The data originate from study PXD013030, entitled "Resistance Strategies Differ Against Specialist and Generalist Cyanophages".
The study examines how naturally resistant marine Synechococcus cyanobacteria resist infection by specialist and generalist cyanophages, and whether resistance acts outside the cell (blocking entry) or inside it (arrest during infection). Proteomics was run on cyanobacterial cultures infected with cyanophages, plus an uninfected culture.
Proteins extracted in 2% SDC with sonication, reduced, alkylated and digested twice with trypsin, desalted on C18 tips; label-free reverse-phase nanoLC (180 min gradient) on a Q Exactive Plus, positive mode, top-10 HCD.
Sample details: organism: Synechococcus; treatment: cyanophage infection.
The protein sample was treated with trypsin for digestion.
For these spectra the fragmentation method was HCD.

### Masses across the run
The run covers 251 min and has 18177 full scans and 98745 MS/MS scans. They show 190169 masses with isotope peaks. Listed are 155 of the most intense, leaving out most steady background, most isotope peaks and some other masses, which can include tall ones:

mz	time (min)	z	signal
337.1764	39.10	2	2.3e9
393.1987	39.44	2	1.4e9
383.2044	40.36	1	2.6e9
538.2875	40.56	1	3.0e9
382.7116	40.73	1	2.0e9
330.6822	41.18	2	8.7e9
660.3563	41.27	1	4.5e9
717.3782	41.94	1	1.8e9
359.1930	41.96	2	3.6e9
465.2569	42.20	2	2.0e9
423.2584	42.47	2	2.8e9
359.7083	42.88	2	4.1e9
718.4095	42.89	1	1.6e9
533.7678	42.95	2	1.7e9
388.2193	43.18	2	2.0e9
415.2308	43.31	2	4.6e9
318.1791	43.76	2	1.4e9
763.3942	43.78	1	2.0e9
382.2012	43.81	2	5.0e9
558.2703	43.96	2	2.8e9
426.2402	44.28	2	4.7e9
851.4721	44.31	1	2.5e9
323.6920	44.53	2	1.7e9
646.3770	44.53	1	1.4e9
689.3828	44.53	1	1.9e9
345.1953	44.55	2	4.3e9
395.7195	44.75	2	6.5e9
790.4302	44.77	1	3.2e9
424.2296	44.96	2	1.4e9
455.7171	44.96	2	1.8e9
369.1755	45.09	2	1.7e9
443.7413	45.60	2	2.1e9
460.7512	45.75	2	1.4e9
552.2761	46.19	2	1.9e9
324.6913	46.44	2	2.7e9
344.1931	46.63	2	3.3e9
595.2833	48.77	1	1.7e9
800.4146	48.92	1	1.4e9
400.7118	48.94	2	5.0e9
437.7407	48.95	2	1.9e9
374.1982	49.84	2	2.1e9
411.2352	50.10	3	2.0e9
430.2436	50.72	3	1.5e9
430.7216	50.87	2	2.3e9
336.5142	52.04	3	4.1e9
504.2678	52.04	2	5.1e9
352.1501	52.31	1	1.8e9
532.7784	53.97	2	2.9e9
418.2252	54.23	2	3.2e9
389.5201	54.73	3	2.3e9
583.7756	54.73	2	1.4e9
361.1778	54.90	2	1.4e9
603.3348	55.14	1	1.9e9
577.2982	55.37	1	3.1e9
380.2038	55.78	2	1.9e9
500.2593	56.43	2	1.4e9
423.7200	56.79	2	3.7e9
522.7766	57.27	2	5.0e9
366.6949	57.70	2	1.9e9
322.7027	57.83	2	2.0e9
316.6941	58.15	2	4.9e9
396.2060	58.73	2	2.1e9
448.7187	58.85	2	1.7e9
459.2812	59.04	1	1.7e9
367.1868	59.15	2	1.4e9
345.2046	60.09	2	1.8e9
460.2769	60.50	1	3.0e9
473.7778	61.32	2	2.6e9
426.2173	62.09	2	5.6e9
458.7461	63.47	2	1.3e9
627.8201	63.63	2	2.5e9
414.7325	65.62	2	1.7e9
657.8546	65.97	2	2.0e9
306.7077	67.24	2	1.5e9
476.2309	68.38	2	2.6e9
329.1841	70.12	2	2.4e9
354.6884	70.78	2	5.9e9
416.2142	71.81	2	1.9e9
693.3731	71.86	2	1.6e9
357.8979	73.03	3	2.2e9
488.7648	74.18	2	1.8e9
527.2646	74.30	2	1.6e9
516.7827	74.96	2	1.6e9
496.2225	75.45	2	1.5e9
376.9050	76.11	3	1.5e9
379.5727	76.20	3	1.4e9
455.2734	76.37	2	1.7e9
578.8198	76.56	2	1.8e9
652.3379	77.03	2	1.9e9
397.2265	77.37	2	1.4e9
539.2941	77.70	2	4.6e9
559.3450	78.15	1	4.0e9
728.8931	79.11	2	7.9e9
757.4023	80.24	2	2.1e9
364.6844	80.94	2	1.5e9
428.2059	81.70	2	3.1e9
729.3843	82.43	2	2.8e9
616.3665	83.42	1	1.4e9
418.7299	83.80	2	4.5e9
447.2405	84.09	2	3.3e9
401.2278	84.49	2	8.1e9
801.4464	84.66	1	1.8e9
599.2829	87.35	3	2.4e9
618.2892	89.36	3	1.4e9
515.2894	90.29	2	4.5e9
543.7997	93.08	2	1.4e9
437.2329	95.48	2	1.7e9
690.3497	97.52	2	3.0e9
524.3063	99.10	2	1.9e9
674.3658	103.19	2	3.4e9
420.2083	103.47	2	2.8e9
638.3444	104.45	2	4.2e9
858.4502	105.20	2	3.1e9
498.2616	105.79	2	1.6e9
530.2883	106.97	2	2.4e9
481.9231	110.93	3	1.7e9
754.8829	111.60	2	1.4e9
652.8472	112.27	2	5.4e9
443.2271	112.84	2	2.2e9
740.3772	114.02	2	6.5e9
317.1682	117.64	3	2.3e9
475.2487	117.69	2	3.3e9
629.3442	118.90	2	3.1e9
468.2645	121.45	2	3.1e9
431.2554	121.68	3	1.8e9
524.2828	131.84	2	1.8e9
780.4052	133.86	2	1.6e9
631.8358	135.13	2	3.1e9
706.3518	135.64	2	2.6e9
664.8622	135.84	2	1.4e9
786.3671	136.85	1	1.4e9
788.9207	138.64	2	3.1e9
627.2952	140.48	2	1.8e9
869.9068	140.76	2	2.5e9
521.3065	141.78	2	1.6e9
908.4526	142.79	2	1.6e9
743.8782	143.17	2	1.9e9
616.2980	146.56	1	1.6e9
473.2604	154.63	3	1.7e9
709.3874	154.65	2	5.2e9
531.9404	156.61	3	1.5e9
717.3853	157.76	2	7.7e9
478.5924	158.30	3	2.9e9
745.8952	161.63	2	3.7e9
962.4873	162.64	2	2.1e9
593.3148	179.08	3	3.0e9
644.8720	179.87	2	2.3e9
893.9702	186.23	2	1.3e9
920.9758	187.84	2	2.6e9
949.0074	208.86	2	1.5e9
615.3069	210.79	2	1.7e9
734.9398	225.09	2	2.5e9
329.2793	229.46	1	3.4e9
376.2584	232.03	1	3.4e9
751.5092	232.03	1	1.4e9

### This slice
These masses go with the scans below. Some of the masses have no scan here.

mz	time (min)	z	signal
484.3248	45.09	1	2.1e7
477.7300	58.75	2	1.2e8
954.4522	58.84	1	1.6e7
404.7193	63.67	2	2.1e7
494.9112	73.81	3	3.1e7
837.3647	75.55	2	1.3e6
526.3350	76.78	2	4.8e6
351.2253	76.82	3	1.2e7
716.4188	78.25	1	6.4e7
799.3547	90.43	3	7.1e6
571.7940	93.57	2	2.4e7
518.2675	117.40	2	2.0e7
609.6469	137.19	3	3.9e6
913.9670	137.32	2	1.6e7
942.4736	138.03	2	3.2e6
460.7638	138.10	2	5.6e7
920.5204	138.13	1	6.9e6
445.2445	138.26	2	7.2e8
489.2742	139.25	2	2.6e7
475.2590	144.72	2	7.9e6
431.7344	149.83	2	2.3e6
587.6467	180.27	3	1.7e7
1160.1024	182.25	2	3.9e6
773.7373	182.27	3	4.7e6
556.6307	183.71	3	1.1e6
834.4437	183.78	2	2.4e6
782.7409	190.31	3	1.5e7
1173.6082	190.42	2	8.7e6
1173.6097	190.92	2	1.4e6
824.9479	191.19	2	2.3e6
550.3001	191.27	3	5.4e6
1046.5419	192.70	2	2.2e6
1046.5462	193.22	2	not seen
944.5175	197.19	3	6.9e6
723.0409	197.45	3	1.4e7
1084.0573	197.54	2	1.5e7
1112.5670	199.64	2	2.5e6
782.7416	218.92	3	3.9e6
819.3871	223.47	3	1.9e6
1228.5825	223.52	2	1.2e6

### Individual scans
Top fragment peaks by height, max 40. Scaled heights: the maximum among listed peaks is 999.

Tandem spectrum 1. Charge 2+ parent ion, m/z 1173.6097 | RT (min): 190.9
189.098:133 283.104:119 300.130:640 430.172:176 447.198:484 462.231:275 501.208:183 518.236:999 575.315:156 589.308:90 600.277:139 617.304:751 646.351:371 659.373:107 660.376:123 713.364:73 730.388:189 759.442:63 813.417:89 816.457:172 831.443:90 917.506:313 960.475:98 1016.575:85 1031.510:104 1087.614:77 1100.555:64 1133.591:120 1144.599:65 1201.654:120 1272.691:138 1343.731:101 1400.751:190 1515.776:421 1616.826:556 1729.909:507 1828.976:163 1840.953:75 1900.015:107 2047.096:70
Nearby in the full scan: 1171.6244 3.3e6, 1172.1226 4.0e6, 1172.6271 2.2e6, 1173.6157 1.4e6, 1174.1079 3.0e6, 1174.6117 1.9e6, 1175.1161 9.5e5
Rank 1: NQFAVLT[+27.9949]NGTANAVTGIALGGSNK
Assignment confidence: 0.15
Runners-up: NQFAVLTNGT[+27.9949]ANAVTGIALGGSNK (prob. 0.15); [+27.9949]-NQFAVLTNGTANAVTGIALGGSNK (prob. 0.05)
Peak assignments, taking the likeliest candidate: 462.231 [y5], 575.315 [y6], 646.351 [y7], 759.442 [y8], 816.457 [y9], 917.506 [y10], 1016.575 [y11], 1087.614 [y12], 1201.654 [y13], 1272.691 [y14]

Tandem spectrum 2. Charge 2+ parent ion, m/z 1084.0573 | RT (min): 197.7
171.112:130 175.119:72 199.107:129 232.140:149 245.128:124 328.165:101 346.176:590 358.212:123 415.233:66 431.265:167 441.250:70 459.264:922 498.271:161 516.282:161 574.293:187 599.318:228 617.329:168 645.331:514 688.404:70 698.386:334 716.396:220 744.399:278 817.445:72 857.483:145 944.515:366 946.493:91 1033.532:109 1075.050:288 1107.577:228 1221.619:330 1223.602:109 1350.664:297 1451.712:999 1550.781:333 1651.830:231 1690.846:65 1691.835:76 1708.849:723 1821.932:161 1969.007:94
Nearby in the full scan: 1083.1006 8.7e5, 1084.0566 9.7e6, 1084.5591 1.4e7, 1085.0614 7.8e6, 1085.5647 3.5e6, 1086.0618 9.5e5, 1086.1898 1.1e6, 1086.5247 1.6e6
Rank 1: TPFLGTVTENYSLVADGGIGR
Assignment confidence: 0.99
Peak assignments: 171.112 [a2], 175.119 [y1], 199.107 [b2], 232.140 [y2], 245.128 [internal-PF], 328.165 [b3-18], 346.176 [b3], 358.212 [internal-PFL], 415.233 [internal-PFLG], 431.265 [a4], 441.250 [b4-18], 459.264 [b4], 498.271 [b5-18], 516.282 [b5], 574.293 [y6], 599.318 [b6-18], 617.329 [b6], 645.331 [y7], 688.404 [a7], 698.386 [b7-18], 716.396 [b7], 744.399 [y8], 817.445 [b8], 857.483 [y9], 944.515 [y10], 946.493 [b9], 1033.532 [y20^2], 1075.050 [p-18^2], 1107.577 [y11], 1221.619 [y12], 1223.602 [b11], 1350.664 [y13], 1451.712 [y14], 1550.781 [y15], 1651.830 [y16], 1690.846 [b16-18], 1691.835 [b16-18 isotope], 1708.849 [b16], 1821.932 [y18], 1969.007 [y19]

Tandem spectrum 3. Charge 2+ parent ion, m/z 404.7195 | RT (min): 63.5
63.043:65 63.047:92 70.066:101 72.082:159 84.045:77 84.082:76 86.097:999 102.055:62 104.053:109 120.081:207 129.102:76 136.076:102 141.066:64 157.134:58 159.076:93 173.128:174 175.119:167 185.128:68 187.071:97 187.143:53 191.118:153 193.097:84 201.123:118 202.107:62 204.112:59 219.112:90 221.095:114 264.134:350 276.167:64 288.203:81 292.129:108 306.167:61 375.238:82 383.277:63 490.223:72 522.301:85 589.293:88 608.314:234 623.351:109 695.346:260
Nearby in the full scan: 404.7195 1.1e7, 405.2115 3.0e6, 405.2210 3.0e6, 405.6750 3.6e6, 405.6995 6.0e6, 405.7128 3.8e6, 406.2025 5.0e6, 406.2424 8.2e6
Rank 1: LSGTQFR
Assignment confidence: 0.85
Peak assignments: 84.045 [immonium Q-17], 86.097 [immonium L/I], 120.081 [immonium F], 141.066 [internal-GT-18], 159.076 [internal-GT], 173.128 [a2], 175.119 [y1], 201.123 [b2], 608.314 [y5], 695.346 [y6]

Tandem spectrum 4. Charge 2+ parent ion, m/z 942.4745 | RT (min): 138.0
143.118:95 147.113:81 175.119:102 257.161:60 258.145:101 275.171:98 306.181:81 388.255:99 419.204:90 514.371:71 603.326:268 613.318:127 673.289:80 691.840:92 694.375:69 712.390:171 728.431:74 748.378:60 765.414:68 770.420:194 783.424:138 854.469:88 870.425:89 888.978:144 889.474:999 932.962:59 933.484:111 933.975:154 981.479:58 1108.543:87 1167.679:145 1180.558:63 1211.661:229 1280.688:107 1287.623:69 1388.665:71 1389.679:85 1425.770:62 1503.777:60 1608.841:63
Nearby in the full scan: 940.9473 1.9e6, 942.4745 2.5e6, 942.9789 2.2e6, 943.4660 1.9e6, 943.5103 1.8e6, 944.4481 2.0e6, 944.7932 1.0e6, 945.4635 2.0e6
Rank 1: [+57.0215]-SGQSQQPLDSAPEITLR
Assignment confidence: 0.30
Peak assignments: 175.119 [y1], 673.289 [b6], 728.431 [y6], 933.484 [p-18^2], 933.975 [p-17^2], 1211.661 [y11]

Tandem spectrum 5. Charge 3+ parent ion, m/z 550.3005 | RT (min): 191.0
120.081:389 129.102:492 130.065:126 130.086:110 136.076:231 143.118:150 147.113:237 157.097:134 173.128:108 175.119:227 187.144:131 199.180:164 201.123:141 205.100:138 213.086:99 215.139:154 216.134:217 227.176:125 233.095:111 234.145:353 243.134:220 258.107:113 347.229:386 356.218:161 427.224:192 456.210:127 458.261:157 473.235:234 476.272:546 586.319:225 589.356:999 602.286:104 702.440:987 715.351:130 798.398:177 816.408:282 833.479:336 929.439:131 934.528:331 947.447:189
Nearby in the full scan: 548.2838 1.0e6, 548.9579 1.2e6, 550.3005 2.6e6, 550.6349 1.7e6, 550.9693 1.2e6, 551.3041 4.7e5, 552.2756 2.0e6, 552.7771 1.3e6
Rank 1: SKEQIETMLLELSK
Assignment confidence: 0.99
Peak assignments: 129.102 [y1-18], 130.086 [y1-17], 147.113 [y1], 173.128 [internal-LS-28], 199.180 [internal-LL-28], 201.123 [internal-LS], 205.100 [internal-TM-28], 215.139 [internal-IE-28], 216.134 [b2], 227.176 [internal-LL], 233.095 [internal-TM], 234.145 [y2], 243.134 [internal-IE], 258.107 [internal-EQ], 347.229 [y3], 356.218 [internal-LLE], 456.210 [b4-17], 458.261 [y4-18], 473.235 [b4], 476.272 [y4], 586.319 [b5], 589.356 [y5], 702.440 [y6], 798.398 [b7-18], 816.408 [b7], 833.479 [y7], 929.439 [b8-18], 934.528 [y8], 947.447 [b8]

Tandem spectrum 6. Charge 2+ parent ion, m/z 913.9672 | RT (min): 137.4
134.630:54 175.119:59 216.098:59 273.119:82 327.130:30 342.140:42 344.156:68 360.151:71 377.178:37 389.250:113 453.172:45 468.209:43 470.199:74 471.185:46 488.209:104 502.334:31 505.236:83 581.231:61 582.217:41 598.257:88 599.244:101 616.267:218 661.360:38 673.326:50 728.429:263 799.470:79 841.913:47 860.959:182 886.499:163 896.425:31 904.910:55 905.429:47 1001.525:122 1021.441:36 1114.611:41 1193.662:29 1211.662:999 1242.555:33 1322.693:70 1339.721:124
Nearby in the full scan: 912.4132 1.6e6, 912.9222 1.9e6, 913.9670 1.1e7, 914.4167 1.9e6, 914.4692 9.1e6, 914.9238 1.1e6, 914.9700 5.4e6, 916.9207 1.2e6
Rank 1: SGQSQQPLDSAPEITLR
Assignment confidence: 0.99
Peak assignments: 175.119 [y1], 216.098 [internal-QS], 273.119 [b3], 342.140 [b4-18], 344.156 [internal-QSQ], 360.151 [b4], 389.250 [y3], 470.199 [b5-18], 471.185 [b5-17], 488.209 [b5], 502.334 [y4], 598.257 [b6-18], 599.244 [b6-17], 616.267 [b6], 661.360 [y12-18^2], 728.429 [y6], 799.470 [y7], 886.499 [y8], 1001.525 [y9], 1114.611 [y10], 1193.662 [y11-18], 1211.662 [y11], 1322.693 [y12-17], 1339.721 [y12]

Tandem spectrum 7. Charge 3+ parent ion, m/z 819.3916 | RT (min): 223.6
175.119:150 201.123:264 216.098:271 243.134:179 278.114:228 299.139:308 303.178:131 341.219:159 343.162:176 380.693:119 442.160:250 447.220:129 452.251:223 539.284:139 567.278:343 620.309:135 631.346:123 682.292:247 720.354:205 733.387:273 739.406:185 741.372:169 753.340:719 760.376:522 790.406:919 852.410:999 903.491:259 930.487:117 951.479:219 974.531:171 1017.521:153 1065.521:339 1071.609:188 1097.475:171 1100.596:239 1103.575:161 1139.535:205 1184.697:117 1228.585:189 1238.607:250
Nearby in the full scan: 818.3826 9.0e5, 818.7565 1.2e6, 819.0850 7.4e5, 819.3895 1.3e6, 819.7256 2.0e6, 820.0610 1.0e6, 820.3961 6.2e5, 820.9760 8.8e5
Rank 1: YYDVESSALSLYNVVADN[+0.9840]GTFK
Assignment confidence: 0.90
Peak assignments: 299.139 [a2], 442.160 [b3], 452.251 [y4], 567.278 [y5], 753.340 [y7], 852.410 [y8], 951.479 [y9], 1065.521 [y10], 1097.475 [b10-18], 1228.585 [p^2]

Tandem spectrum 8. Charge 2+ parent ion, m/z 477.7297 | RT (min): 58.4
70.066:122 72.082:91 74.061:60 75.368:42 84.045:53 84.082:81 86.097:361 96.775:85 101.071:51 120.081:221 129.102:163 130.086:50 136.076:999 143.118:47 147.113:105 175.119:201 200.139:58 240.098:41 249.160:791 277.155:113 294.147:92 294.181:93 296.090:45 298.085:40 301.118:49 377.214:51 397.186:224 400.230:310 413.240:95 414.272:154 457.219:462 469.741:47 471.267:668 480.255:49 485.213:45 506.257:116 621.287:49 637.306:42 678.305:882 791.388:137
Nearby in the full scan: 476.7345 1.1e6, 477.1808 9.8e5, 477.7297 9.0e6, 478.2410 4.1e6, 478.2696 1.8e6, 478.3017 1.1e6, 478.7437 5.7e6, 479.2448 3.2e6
Rank 1: YLGDETTR
Assignment confidence: 0.99
Peak assignments: 74.061 [immonium T], 84.045 [immonium E-18], 86.097 [immonium L/I], 136.076 [immonium Y], 175.119 [y1], 249.160 [a2], 277.155 [b2], 377.214 [y3], 506.257 [y4], 621.287 [y5], 678.305 [y6], 791.388 [y7]

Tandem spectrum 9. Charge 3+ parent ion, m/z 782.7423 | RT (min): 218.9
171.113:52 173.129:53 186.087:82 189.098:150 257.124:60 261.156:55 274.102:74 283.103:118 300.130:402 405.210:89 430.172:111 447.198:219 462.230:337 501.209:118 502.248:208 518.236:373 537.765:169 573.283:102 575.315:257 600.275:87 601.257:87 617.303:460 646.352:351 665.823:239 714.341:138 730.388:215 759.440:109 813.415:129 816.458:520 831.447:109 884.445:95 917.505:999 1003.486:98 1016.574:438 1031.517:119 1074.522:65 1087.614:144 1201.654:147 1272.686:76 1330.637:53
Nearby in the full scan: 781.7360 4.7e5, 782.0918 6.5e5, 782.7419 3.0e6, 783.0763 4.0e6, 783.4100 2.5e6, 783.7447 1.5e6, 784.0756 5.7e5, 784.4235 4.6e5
Rank 1: NQFAVLT[+27.9949]NGTANAVTGIALGGSNK
Assignment confidence: 0.40
Runners-up: NQFAVLTNGT[+27.9949]ANAVTGIALGGSNK (prob. 0.40)
Peak assignments, taking the likeliest candidate: 171.113 [internal-AV], 186.087 [internal-AN], 257.124 [internal-ANA], 261.156 [y2], 405.210 [y4], 462.230 [y5], 575.315 [y6], 646.352 [y7], 759.440 [y8], 816.458 [y9], 917.505 [y10], 1016.574 [y11], 1074.522 [b10], 1087.614 [y12], 1201.654 [y13], 1272.686 [y14], 1330.637 [b13]

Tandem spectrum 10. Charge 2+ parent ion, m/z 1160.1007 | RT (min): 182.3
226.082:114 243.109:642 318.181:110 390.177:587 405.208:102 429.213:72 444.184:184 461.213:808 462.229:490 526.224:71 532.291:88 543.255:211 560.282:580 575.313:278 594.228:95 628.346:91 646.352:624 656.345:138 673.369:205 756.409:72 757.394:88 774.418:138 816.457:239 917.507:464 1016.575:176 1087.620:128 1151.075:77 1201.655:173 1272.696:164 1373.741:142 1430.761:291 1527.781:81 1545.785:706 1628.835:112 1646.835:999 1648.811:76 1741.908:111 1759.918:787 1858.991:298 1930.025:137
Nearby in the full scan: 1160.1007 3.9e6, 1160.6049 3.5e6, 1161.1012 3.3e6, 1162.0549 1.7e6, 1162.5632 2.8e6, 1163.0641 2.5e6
Rank 1: NQFAVLTN[+0.9840]GTANAVTGIALGGSNK
Assignment confidence: 0.99
Peak assignments: 226.082 [b2-17], 243.109 [b2], 318.181 [internal-FAV], 390.177 [b3], 405.208 [y4], 444.184 [b4-17], 461.213 [b4], 462.229 [y5], 532.291 [a5], 543.255 [b5-17], 560.282 [b5], 575.313 [y6], 628.346 [y7-18], 646.352 [y7], 656.345 [b6-17], 673.369 [b6], 756.409 [b7-18], 757.394 [b7-17], 774.418 [b7], 816.457 [y9], 917.507 [y10], 1016.575 [y11], 1087.620 [y12], 1201.655 [y13], 1272.696 [y14], 1373.741 [y15], 1430.761 [y16], 1527.781 [y17-18], 1545.785 [y17], 1628.835 [y18-18], 1646.835 [y18], 1741.908 [y19-18], 1759.918 [y19], 1858.991 [y20], 1930.025 [y21]

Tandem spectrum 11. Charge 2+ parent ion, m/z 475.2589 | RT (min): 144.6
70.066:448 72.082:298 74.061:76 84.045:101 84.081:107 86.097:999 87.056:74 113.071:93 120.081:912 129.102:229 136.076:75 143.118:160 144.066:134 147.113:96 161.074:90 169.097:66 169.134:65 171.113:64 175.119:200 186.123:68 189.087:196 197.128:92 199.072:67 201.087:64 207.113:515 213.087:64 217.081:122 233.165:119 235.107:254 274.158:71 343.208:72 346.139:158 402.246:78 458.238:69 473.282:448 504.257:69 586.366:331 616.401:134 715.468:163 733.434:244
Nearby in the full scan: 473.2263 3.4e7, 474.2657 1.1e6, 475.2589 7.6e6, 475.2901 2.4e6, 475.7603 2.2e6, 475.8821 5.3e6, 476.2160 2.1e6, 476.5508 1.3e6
Rank 1: DTFLANLR
Assignment confidence: 0.99
Peak assignments: 74.061 [immonium T], 86.097 [immonium L/I], 87.056 [immonium N], 120.081 [immonium F], 175.119 [y1], 189.087 [a2], 199.072 [b2-18], 217.081 [b2], 346.139 [b3-18], 402.246 [y3], 473.282 [y4], 586.366 [y5], 733.434 [y6]

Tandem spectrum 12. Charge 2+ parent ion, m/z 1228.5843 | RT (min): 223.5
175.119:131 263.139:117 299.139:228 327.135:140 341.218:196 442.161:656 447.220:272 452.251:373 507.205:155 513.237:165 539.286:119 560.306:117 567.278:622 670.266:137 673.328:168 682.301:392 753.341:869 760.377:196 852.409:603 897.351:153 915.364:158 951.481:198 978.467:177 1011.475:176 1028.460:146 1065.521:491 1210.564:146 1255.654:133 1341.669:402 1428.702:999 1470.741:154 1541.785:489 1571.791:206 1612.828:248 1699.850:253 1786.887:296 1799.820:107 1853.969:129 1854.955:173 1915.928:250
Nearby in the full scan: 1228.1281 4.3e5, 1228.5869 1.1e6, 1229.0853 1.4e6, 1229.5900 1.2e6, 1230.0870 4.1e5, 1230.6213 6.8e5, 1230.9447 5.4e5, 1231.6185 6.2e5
The same neutral mass as scan 7, in a different charge state and at about the same time. Shared peaks include that scan's b3, y4, y5, y7, y8, y9 and y10.
Rank 1: YYDVESSALSLYNVVADN[+0.9840]GTFK
Assignment confidence: 0.99
Peak assignments: 299.139 [a2], 327.135 [b2], 442.161 [b3], 452.251 [y4], 507.205 [internal-YDVE], 567.278 [y5], 670.266 [b5], 682.301 [y6], 753.341 [y7], 852.409 [y8], 915.364 [b8], 951.481 [y9], 1028.460 [b9], 1065.521 [y10], 1210.564 [b11-18], 1341.669 [y12], 1428.702 [y13], 1541.785 [y14], 1612.828 [y15], 1699.850 [y16], 1786.887 [y17], 1915.928 [y18]

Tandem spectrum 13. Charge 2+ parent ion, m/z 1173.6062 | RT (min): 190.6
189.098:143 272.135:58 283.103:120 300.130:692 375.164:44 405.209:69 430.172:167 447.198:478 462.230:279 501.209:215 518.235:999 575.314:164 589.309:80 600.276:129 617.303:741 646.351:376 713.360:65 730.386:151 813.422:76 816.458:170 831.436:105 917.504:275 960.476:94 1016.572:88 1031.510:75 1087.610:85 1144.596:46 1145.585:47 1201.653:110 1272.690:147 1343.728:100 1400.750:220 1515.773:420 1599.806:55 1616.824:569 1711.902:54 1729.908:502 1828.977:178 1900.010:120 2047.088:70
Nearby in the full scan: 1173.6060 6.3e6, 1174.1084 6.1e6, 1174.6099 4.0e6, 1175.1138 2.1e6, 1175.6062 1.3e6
Rank 1: NQFAVLT[+27.9949]NGTANAVTGIALGGSNK
Assignment confidence: 0.15
Runners-up: NQFAVLTNGT[+27.9949]ANAVTGIALGGSNK (prob. 0.15); [+27.9949]-NQFAVLTNGTANAVTGIALGGSNK (prob. 0.05)
Peak assignments, taking the likeliest candidate: 405.209 [y4], 462.230 [y5], 575.314 [y6], 646.351 [y7], 816.458 [y9], 917.504 [y10], 1016.572 [y11], 1087.610 [y12], 1201.653 [y13], 1272.690 [y14]

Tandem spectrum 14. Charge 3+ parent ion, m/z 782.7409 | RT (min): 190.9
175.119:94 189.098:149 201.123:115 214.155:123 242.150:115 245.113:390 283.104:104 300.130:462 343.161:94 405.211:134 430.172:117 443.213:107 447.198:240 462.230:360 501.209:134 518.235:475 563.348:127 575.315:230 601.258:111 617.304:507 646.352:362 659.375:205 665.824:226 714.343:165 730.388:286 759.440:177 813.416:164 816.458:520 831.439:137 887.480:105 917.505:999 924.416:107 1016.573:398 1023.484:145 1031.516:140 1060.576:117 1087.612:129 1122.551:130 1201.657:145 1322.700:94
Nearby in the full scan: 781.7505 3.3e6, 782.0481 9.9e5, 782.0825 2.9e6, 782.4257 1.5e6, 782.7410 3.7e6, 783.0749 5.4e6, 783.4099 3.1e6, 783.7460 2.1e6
Rank 1: NQFAVLT[+27.9949]NGTANAVTGIALGGSNK
Assignment confidence: 0.15
Runners-up: NQFAVLTNGT[+27.9949]ANAVTGIALGGSNK (prob. 0.15)
Peak assignments, taking the likeliest candidate: 242.150 [internal-GIA], 405.211 [y4], 462.230 [y5], 575.315 [y6], 646.352 [y7], 759.440 [y8], 816.458 [y9], 917.505 [y10], 1016.573 [y11], 1087.612 [y12], 1201.657 [y13]

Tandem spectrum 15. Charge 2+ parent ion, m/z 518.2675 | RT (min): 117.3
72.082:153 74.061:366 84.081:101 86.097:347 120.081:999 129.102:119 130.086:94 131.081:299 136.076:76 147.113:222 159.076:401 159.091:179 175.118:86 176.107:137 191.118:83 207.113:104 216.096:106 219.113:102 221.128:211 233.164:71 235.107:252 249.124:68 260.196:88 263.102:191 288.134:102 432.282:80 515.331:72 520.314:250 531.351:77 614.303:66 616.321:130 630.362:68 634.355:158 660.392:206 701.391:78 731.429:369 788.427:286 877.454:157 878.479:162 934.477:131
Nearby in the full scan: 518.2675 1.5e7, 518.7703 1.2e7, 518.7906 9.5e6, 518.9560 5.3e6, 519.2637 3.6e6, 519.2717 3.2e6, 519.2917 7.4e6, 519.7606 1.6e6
Rank 1: TGGWNPYLK
Assignment confidence: 0.99
Peak assignments: 74.061 [a1], 84.081 [immonium K-17], 86.097 [immonium L/I], 129.102 [y1-18], 130.086 [y1-17], 131.081 [a2], 136.076 [immonium Y], 147.113 [y1], 159.076 [b2], 159.091 [immonium W], 216.096 [b3], 260.196 [y2], 520.314 [y4], 634.355 [y5], 877.454 [y7], 934.477 [y8]

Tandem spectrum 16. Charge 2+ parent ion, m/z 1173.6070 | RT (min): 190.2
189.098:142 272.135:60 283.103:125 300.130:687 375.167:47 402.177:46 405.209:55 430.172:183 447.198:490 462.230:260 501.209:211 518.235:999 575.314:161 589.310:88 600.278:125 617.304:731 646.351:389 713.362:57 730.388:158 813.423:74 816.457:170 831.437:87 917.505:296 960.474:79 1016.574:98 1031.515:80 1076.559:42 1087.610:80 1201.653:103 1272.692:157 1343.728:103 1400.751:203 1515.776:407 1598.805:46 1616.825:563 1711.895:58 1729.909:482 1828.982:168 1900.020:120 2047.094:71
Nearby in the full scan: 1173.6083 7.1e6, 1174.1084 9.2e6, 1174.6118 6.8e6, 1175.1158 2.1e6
Rank 1: NQFAVLT[+27.9949]NGTANAVTGIALGGSNK
Assignment confidence: 0.15
Runners-up: NQFAVLTNGT[+27.9949]ANAVTGIALGGSNK (prob. 0.15); [+27.9949]-NQFAVLTNGTANAVTGIALGGSNK (prob. 0.05)
Peak assignments, taking the likeliest candidate: 405.209 [y4], 462.230 [y5], 575.314 [y6], 646.351 [y7], 816.457 [y9], 917.505 [y10], 1016.574 [y11], 1087.610 [y12], 1201.653 [y13], 1272.692 [y14]

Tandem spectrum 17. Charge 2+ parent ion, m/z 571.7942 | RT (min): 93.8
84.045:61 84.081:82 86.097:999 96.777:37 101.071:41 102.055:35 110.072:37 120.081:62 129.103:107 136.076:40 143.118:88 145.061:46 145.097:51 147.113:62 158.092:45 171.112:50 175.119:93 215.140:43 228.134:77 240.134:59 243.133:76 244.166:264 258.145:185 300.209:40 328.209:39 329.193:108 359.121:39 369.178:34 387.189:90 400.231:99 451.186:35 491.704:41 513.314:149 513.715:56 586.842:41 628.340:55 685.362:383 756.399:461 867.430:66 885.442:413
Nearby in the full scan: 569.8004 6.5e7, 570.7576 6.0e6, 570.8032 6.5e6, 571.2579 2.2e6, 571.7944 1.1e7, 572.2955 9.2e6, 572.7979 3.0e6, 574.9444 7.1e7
Rank 1: no reliable match

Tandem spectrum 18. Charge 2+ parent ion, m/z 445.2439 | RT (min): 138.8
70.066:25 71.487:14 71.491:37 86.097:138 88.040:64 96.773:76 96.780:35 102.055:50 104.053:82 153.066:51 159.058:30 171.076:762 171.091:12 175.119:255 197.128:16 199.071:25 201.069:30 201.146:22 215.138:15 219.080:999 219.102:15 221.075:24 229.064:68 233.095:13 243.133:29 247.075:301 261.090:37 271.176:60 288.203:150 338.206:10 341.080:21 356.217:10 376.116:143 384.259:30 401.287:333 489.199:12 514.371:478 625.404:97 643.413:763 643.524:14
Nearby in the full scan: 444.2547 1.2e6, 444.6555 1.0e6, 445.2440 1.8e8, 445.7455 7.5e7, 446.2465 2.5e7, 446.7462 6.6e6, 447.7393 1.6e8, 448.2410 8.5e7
Rank 1: DMEIILR
Assignment confidence: 0.99
Peak assignments: 86.097 [immonium L/I], 88.040 [a1], 102.055 [immonium E], 104.053 [immonium M], 175.119 [y1], 215.138 [internal-EI-28], 219.080 [a2], 229.064 [b2-18], 233.095 [internal-ME-28], 243.133 [internal-EI], 247.075 [b2], 261.090 [internal-ME], 271.176 [y2-17], 288.203 [y2], 338.206 [internal-EII-18], 356.217 [internal-EII], 376.116 [b3], 384.259 [y3-17], 401.287 [y3], 489.199 [b4], 514.371 [y4], 625.404 [y5-18], 643.413 [y5]

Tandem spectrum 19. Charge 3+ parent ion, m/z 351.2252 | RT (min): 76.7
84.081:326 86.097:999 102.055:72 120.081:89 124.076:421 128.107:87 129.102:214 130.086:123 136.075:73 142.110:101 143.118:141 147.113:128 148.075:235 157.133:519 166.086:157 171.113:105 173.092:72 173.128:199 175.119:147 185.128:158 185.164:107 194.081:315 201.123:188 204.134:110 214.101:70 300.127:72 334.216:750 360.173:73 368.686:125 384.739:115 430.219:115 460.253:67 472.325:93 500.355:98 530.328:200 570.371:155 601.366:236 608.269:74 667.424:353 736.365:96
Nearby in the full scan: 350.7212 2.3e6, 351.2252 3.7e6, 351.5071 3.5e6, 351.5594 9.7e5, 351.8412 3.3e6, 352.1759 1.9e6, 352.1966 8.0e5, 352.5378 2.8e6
Rank 1: ALVTPGIRPK
Assignment confidence: 0.99
Peak assignments: 84.081 [immonium K-17], 86.097 [immonium L/I], 129.102 [y1-18], 130.086 [y1-17], 143.118 [internal-GI-28], 147.113 [y1], 157.133 [a2], 171.113 [internal-GI], 173.128 [internal-VT-28], 185.128 [b2], 201.123 [internal-VT], 334.216 [y6^2], 384.739 [y7^2], 570.371 [y5], 667.424 [y6]

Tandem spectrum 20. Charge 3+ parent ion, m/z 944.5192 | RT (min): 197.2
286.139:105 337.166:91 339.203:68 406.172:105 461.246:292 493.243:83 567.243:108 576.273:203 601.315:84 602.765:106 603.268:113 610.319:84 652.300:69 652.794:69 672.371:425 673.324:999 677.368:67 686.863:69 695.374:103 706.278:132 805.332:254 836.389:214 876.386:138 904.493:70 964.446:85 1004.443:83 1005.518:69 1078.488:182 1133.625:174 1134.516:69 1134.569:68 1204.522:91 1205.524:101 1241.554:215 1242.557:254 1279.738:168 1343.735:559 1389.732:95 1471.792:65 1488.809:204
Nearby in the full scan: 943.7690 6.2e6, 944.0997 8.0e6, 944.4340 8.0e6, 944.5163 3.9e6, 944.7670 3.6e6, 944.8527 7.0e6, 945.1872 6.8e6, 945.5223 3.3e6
Rank 1: VLNGLKETYNSLGVPIGATVQAIQAM[+15.9949]K
Assignment confidence: 0.60
Peak assignments: 339.203 [internal-PIGA], 493.243 [y4], 601.315 [b11-18^2], 610.319 [b11^2], 672.371 [y13^2], 677.368 [y6], 686.863 [b13-17^2], 695.374 [b13^2], 904.493 [y8], 1279.738 [y13-64], 1343.735 [y13], 1389.732 [b13], 1471.792 [b14-17], 1488.809 [b14]

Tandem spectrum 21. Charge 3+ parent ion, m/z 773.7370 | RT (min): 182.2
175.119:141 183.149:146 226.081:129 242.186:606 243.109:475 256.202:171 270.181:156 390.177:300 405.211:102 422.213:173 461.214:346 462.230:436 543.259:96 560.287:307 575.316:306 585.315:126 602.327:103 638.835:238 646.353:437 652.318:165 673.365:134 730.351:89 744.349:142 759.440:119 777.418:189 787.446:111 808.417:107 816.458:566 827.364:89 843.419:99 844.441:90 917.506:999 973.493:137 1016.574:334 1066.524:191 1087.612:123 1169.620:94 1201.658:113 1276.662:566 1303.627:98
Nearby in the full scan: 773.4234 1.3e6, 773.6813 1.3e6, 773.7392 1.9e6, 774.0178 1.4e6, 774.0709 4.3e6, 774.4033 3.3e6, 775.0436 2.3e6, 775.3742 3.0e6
Same neutral mass as scan 10, at another charge and at about the same time. Recurring here: scan 10's y5, y6, y7, y9, y10, y11, y12 and y13.
Rank 1: NQFAVLTN[+0.9840]GTANAVTGIALGGSNK
Assignment confidence: 0.90
Peak assignments: 226.081 [b2-17], 243.109 [b2], 390.177 [b3], 405.211 [y4], 461.214 [b4], 462.230 [y5], 543.259 [b5-17], 560.287 [b5], 575.316 [y6], 646.353 [y7], 673.365 [b6], 759.440 [y8], 816.458 [y9], 917.506 [y10], 1016.574 [y11], 1087.612 [y12], 1201.658 [y13], 1303.627 [b13]

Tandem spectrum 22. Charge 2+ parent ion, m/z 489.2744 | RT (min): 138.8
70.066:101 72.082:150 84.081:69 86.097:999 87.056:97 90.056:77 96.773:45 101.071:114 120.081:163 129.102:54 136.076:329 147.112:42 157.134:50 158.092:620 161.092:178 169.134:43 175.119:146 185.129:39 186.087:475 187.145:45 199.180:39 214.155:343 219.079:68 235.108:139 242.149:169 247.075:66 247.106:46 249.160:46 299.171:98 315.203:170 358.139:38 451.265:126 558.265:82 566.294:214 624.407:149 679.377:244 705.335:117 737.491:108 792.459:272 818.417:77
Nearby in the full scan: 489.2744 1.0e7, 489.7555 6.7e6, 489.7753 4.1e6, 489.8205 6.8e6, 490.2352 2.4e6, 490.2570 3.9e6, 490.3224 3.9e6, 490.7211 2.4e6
Rank 1: [+57.0215]-AIGLDIYR
Assignment confidence: 0.70
Peak assignments: 86.097 [immonium L/I], 101.071 [a1], 136.076 [immonium Y], 158.092 [y1-17], 175.119 [y1], 214.155 [a2], 242.149 [b2], 299.171 [b3], 451.265 [y3], 566.294 [y4], 679.377 [y5]

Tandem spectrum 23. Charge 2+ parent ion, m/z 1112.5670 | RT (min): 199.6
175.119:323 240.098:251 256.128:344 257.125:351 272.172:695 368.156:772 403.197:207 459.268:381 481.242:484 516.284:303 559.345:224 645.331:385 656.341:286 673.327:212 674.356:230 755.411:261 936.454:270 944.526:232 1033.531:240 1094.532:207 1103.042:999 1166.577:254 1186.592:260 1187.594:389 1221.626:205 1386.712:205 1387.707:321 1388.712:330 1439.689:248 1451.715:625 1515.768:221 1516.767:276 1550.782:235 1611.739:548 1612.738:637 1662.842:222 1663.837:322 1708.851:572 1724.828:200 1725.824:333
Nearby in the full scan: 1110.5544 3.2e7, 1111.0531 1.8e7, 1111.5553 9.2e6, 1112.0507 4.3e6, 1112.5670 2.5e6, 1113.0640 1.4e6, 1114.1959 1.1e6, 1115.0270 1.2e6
Relative to scan 2, the neutral mass is about 57.02 Da heavier. The peaks in common include scan 2's y1, y7, y12, y14, y15 and y20^2. Moved by the same mass: that scan's b2 to 256.128, b3 to 403.197, b4 to 516.284, b6 to 674.356, y16 to 1708.851 (y17 here).
Rank 1: [+57.0215]-TPFLGTVTENYSLVADGGIGR
Assignment confidence: 0.80
Peak assignments: 175.119 [y1], 256.128 [b2], 403.197 [b3], 459.268 [y5], 516.284 [b4], 645.331 [y7], 656.341 [b6-18], 674.356 [b6], 755.411 [b7-18], 1033.531 [y20^2], 1221.626 [y12], 1451.715 [y14], 1550.782 [y15], 1708.851 [y17]

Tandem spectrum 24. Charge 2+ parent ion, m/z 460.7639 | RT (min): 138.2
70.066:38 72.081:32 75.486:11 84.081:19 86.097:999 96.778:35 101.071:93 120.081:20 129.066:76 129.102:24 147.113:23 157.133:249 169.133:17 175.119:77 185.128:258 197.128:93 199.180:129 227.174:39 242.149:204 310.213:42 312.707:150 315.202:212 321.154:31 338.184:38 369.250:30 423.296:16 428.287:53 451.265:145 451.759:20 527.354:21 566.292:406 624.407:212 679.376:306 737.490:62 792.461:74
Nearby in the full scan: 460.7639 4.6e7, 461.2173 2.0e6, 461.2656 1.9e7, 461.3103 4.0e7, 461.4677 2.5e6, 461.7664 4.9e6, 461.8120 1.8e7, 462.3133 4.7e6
Rank 1: AIGLDIYR
Assignment confidence: 0.99
Peak assignments: 86.097 [immonium L/I], 157.133 [a2], 175.119 [y1], 185.128 [b2], 242.149 [b3], 321.154 [y2-17], 338.184 [y2], 451.265 [y3], 451.759 [p-18^2], 566.292 [y4], 679.376 [y5]

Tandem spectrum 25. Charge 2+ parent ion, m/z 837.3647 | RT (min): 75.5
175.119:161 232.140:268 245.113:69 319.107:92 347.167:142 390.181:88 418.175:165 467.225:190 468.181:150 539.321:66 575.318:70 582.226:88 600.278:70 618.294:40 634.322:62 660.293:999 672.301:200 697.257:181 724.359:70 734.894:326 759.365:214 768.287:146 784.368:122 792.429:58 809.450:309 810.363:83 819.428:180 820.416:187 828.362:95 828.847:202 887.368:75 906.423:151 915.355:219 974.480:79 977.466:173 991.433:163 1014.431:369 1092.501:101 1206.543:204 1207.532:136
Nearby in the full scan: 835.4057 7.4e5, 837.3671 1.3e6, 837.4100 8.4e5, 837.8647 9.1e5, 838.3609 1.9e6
Rank 1: [+57.0215]-GSEHNDAFVPTDDGR
Assignment confidence: 0.60
Runners-up: GSE[+57.0215]HNDAFVPTDDGR (prob. 0.10)
Peak assignments, taking the likeliest candidate: 175.119 [y1], 232.140 [y2], 347.167 [y3], 468.181 [b4], 582.226 [b5], 660.293 [y6], 672.301 [y12^2], 697.257 [b6], 759.365 [y7], 768.287 [b7], 828.362 [p-18^2], 828.847 [p-17^2], 887.368 [a8], 906.423 [y8], 915.355 [b8], 977.466 [y9], 1014.431 [b9], 1092.501 [y10], 1206.543 [y11]

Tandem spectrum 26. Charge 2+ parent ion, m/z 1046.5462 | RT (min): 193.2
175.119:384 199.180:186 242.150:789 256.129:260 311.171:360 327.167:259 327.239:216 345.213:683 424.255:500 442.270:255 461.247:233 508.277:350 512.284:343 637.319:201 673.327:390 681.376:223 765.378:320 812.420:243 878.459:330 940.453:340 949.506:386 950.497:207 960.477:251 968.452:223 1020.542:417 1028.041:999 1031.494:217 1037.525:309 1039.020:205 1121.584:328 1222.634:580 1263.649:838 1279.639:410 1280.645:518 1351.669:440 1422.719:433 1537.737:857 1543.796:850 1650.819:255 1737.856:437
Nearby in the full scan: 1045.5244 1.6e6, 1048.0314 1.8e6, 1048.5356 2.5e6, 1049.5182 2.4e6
Rank 1: AGLLSLDAETTAALQEYPTK
Assignment confidence: 0.99
Peak assignments: 242.150 [b3], 345.213 [y3], 424.255 [b5-18], 442.270 [b5], 508.277 [y4], 637.319 [y5], 765.378 [y6], 878.459 [y7], 949.506 [y8], 1020.542 [y9], 1121.584 [y10], 1222.634 [y11], 1351.669 [y12], 1422.719 [y13], 1537.737 [y14], 1650.819 [y15], 1737.856 [y16]

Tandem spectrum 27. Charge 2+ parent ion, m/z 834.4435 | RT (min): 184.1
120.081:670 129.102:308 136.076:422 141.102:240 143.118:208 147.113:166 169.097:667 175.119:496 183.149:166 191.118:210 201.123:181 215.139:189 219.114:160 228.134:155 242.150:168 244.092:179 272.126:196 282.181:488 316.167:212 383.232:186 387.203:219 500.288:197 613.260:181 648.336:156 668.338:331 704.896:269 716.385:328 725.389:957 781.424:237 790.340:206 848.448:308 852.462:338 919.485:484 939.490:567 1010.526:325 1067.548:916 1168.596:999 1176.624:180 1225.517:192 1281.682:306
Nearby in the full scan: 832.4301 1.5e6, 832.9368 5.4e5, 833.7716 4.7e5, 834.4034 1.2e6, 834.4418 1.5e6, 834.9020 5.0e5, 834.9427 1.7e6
Rank 1: AFPALTGASAISFASTR
Assignment confidence: 0.99
Peak assignments: 120.081 [immonium F], 141.102 [internal-PA-28], 169.097 [internal-PA], 175.119 [y1], 191.118 [a2], 201.123 [internal-IS], 215.139 [internal-LT], 219.114 [b2], 282.181 [internal-PAL], 316.167 [b3], 383.232 [internal-PALT], 387.203 [b4], 500.288 [b5], 668.338 [y6], 716.385 [y15-18^2], 725.389 [y15^2], 781.424 [y7], 852.462 [y8], 939.490 [y9], 1010.526 [y10], 1067.548 [y11], 1168.596 [y12], 1281.682 [y13]

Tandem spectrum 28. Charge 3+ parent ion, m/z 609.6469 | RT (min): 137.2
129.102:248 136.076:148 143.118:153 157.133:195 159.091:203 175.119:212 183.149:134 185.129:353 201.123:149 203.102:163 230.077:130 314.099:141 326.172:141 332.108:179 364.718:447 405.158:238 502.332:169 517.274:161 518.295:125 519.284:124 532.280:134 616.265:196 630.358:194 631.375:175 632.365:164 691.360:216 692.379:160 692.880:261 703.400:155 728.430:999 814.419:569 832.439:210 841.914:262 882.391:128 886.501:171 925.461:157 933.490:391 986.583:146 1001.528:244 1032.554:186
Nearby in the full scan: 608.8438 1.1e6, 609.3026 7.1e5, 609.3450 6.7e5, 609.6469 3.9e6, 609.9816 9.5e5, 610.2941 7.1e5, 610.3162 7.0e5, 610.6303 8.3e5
Same neutral mass as scan 6, in a different charge state and at about the same time. Shared peaks include scan 6's b6, y1, y4, y6, y8 and y9.
Rank 1: SGQSQQPLDSAPEITLR
Assignment confidence: 0.90
Peak assignments: 175.119 [y1], 326.172 [internal-PLD], 364.718 [y6^2], 502.332 [y4], 616.265 [b6], 631.375 [y5], 728.430 [y6], 886.501 [y8], 1001.528 [y9]
Likely also present: LAVTEALSGVEK [z=2] - 185.129 [b2], 632.365 [y6], 703.400 [y7], 832.439 [y8], 933.490 [y9], 1032.554 [y10]

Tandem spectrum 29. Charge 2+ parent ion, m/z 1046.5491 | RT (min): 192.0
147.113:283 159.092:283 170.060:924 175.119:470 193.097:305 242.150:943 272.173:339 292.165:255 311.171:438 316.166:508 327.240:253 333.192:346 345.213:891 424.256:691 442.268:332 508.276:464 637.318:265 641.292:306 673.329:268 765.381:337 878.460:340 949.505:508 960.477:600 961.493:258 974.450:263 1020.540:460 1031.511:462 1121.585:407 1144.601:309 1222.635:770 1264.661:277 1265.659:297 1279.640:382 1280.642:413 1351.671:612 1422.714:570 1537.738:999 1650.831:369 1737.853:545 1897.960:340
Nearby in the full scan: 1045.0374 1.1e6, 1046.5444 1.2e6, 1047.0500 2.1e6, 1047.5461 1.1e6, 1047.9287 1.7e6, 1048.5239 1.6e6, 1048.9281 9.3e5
The same precursor as scan 26. Recurring here: that scan's y9, y10, y11, y12, y13, y14, y15 and y16.
Rank 1: AGLLSLDAETTAALQEYPTK
Assignment confidence: 0.99
Peak assignments: 147.113 [y1], 242.150 [b3], 345.213 [y3], 424.256 [b5-18], 442.268 [b5], 508.276 [y4], 637.318 [y5], 765.381 [y6], 878.460 [y7], 949.505 [y8], 1020.540 [y9], 1121.585 [y10], 1222.635 [y11], 1351.671 [y12], 1422.714 [y13], 1537.738 [y14], 1650.831 [y15], 1737.853 [y16]

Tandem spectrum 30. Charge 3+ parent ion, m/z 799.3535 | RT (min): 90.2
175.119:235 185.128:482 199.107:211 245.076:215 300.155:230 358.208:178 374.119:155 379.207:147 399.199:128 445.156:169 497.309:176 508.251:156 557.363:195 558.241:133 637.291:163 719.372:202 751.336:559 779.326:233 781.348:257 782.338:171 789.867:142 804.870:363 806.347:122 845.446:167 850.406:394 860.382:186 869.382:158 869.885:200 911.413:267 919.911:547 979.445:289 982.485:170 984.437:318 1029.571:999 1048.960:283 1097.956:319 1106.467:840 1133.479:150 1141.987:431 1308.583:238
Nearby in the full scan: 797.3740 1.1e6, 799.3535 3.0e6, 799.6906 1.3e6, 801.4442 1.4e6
Rank 1: IADEETEGDKSNQEVNEEGFR
Assignment confidence: 0.99
Peak assignments: 175.119 [y1], 185.128 [b2], 245.076 [internal-DE], 300.155 [b3], 374.119 [internal-DEE], 379.207 [y3], 445.156 [internal-ADEE], 508.251 [y4], 558.241 [b5], 637.291 [y5], 751.336 [y6], 804.870 [y14^2], 850.406 [y7], 860.382 [y15-18^2], 869.382 [y15^2], 869.885 [y15^2 isotope], 919.911 [y16^2], 979.445 [y8], 984.437 [y17^2], 1048.960 [y18^2], 1097.956 [y19-17^2], 1106.467 [y19^2], 1133.479 [y20-17^2], 1141.987 [y20^2], 1308.583 [y11]

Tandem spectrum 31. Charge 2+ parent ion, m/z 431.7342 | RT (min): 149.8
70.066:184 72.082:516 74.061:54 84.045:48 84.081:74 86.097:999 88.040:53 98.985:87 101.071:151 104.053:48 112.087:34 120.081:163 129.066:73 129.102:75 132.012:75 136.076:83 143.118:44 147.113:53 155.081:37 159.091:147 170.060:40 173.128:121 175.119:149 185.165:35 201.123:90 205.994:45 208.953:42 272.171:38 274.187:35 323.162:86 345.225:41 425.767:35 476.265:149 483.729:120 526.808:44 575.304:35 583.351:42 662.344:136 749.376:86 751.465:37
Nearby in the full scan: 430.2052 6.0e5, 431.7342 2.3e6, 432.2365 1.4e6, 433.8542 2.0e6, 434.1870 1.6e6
Rank 1: LSWGLMR
Assignment confidence: 0.95
Peak assignments: 86.097 [immonium L/I], 104.053 [immonium M], 112.087 [immonium R-17], 159.091 [immonium W], 173.128 [a2], 175.119 [y1], 201.123 [b2], 323.162 [y5-17^2], 476.265 [y4], 662.344 [y5], 749.376 [y6]

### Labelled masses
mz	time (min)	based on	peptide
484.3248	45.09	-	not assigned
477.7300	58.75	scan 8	YLGDETTR
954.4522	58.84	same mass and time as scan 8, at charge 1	YLGDETTR
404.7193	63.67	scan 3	LSGTQFR
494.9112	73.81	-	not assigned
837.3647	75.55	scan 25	[+57.0215]-GSEHNDAFVPTDDGR (uncertain)
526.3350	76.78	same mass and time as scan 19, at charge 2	ALVTPGIRPK
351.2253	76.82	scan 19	ALVTPGIRPK
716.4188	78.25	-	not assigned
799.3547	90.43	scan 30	IADEETEGDKSNQEVNEEGFR
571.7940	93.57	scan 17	not assigned
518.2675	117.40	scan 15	TGGWNPYLK
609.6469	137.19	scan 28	SGQSQQPLDSAPEITLR
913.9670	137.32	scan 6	SGQSQQPLDSAPEITLR
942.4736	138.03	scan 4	[+57.0215]-SGQSQQPLDSAPEITLR (only a guess)
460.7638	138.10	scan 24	AIGLDIYR
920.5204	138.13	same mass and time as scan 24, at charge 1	AIGLDIYR
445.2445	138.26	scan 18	DMEIILR
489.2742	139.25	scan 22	[+57.0215]-AIGLDIYR (uncertain)
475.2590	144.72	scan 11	DTFLANLR
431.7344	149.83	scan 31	LSWGLMR
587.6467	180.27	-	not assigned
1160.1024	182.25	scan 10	NQFAVLTN[+0.9840]GTANAVTGIALGGSNK
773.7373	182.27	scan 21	NQFAVLTN[+0.9840]GTANAVTGIALGGSNK
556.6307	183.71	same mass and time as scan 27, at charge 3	AFPALTGASAISFASTR
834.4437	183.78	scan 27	AFPALTGASAISFASTR
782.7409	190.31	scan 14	NQFAVLT[+27.9949]NGTANAVTGIALGGSNK (only a guess)
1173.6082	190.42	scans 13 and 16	NQFAVLT[+27.9949]NGTANAVTGIALGGSNK (only a guess)
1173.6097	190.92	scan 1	NQFAVLT[+27.9949]NGTANAVTGIALGGSNK (only a guess)
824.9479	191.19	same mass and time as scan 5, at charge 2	SKEQIETMLLELSK
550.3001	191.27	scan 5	SKEQIETMLLELSK
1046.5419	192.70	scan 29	AGLLSLDAETTAALQEYPTK
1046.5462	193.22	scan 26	AGLLSLDAETTAALQEYPTK
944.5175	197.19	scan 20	VLNGLKETYNSLGVPIGATVQAIQAM[+15.9949]K (uncertain)
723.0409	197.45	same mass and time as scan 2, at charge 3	TPFLGTVTENYSLVADGGIGR
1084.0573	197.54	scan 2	TPFLGTVTENYSLVADGGIGR
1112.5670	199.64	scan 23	[+57.0215]-TPFLGTVTENYSLVADGGIGR (uncertain)
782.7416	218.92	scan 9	NQFAVLT[+27.9949]NGTANAVTGIALGGSNK (only a guess)
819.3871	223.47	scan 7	YYDVESSALSLYNVVADN[+0.9840]GTFK
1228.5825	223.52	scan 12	YYDVESSALSLYNVVADN[+0.9840]GTFK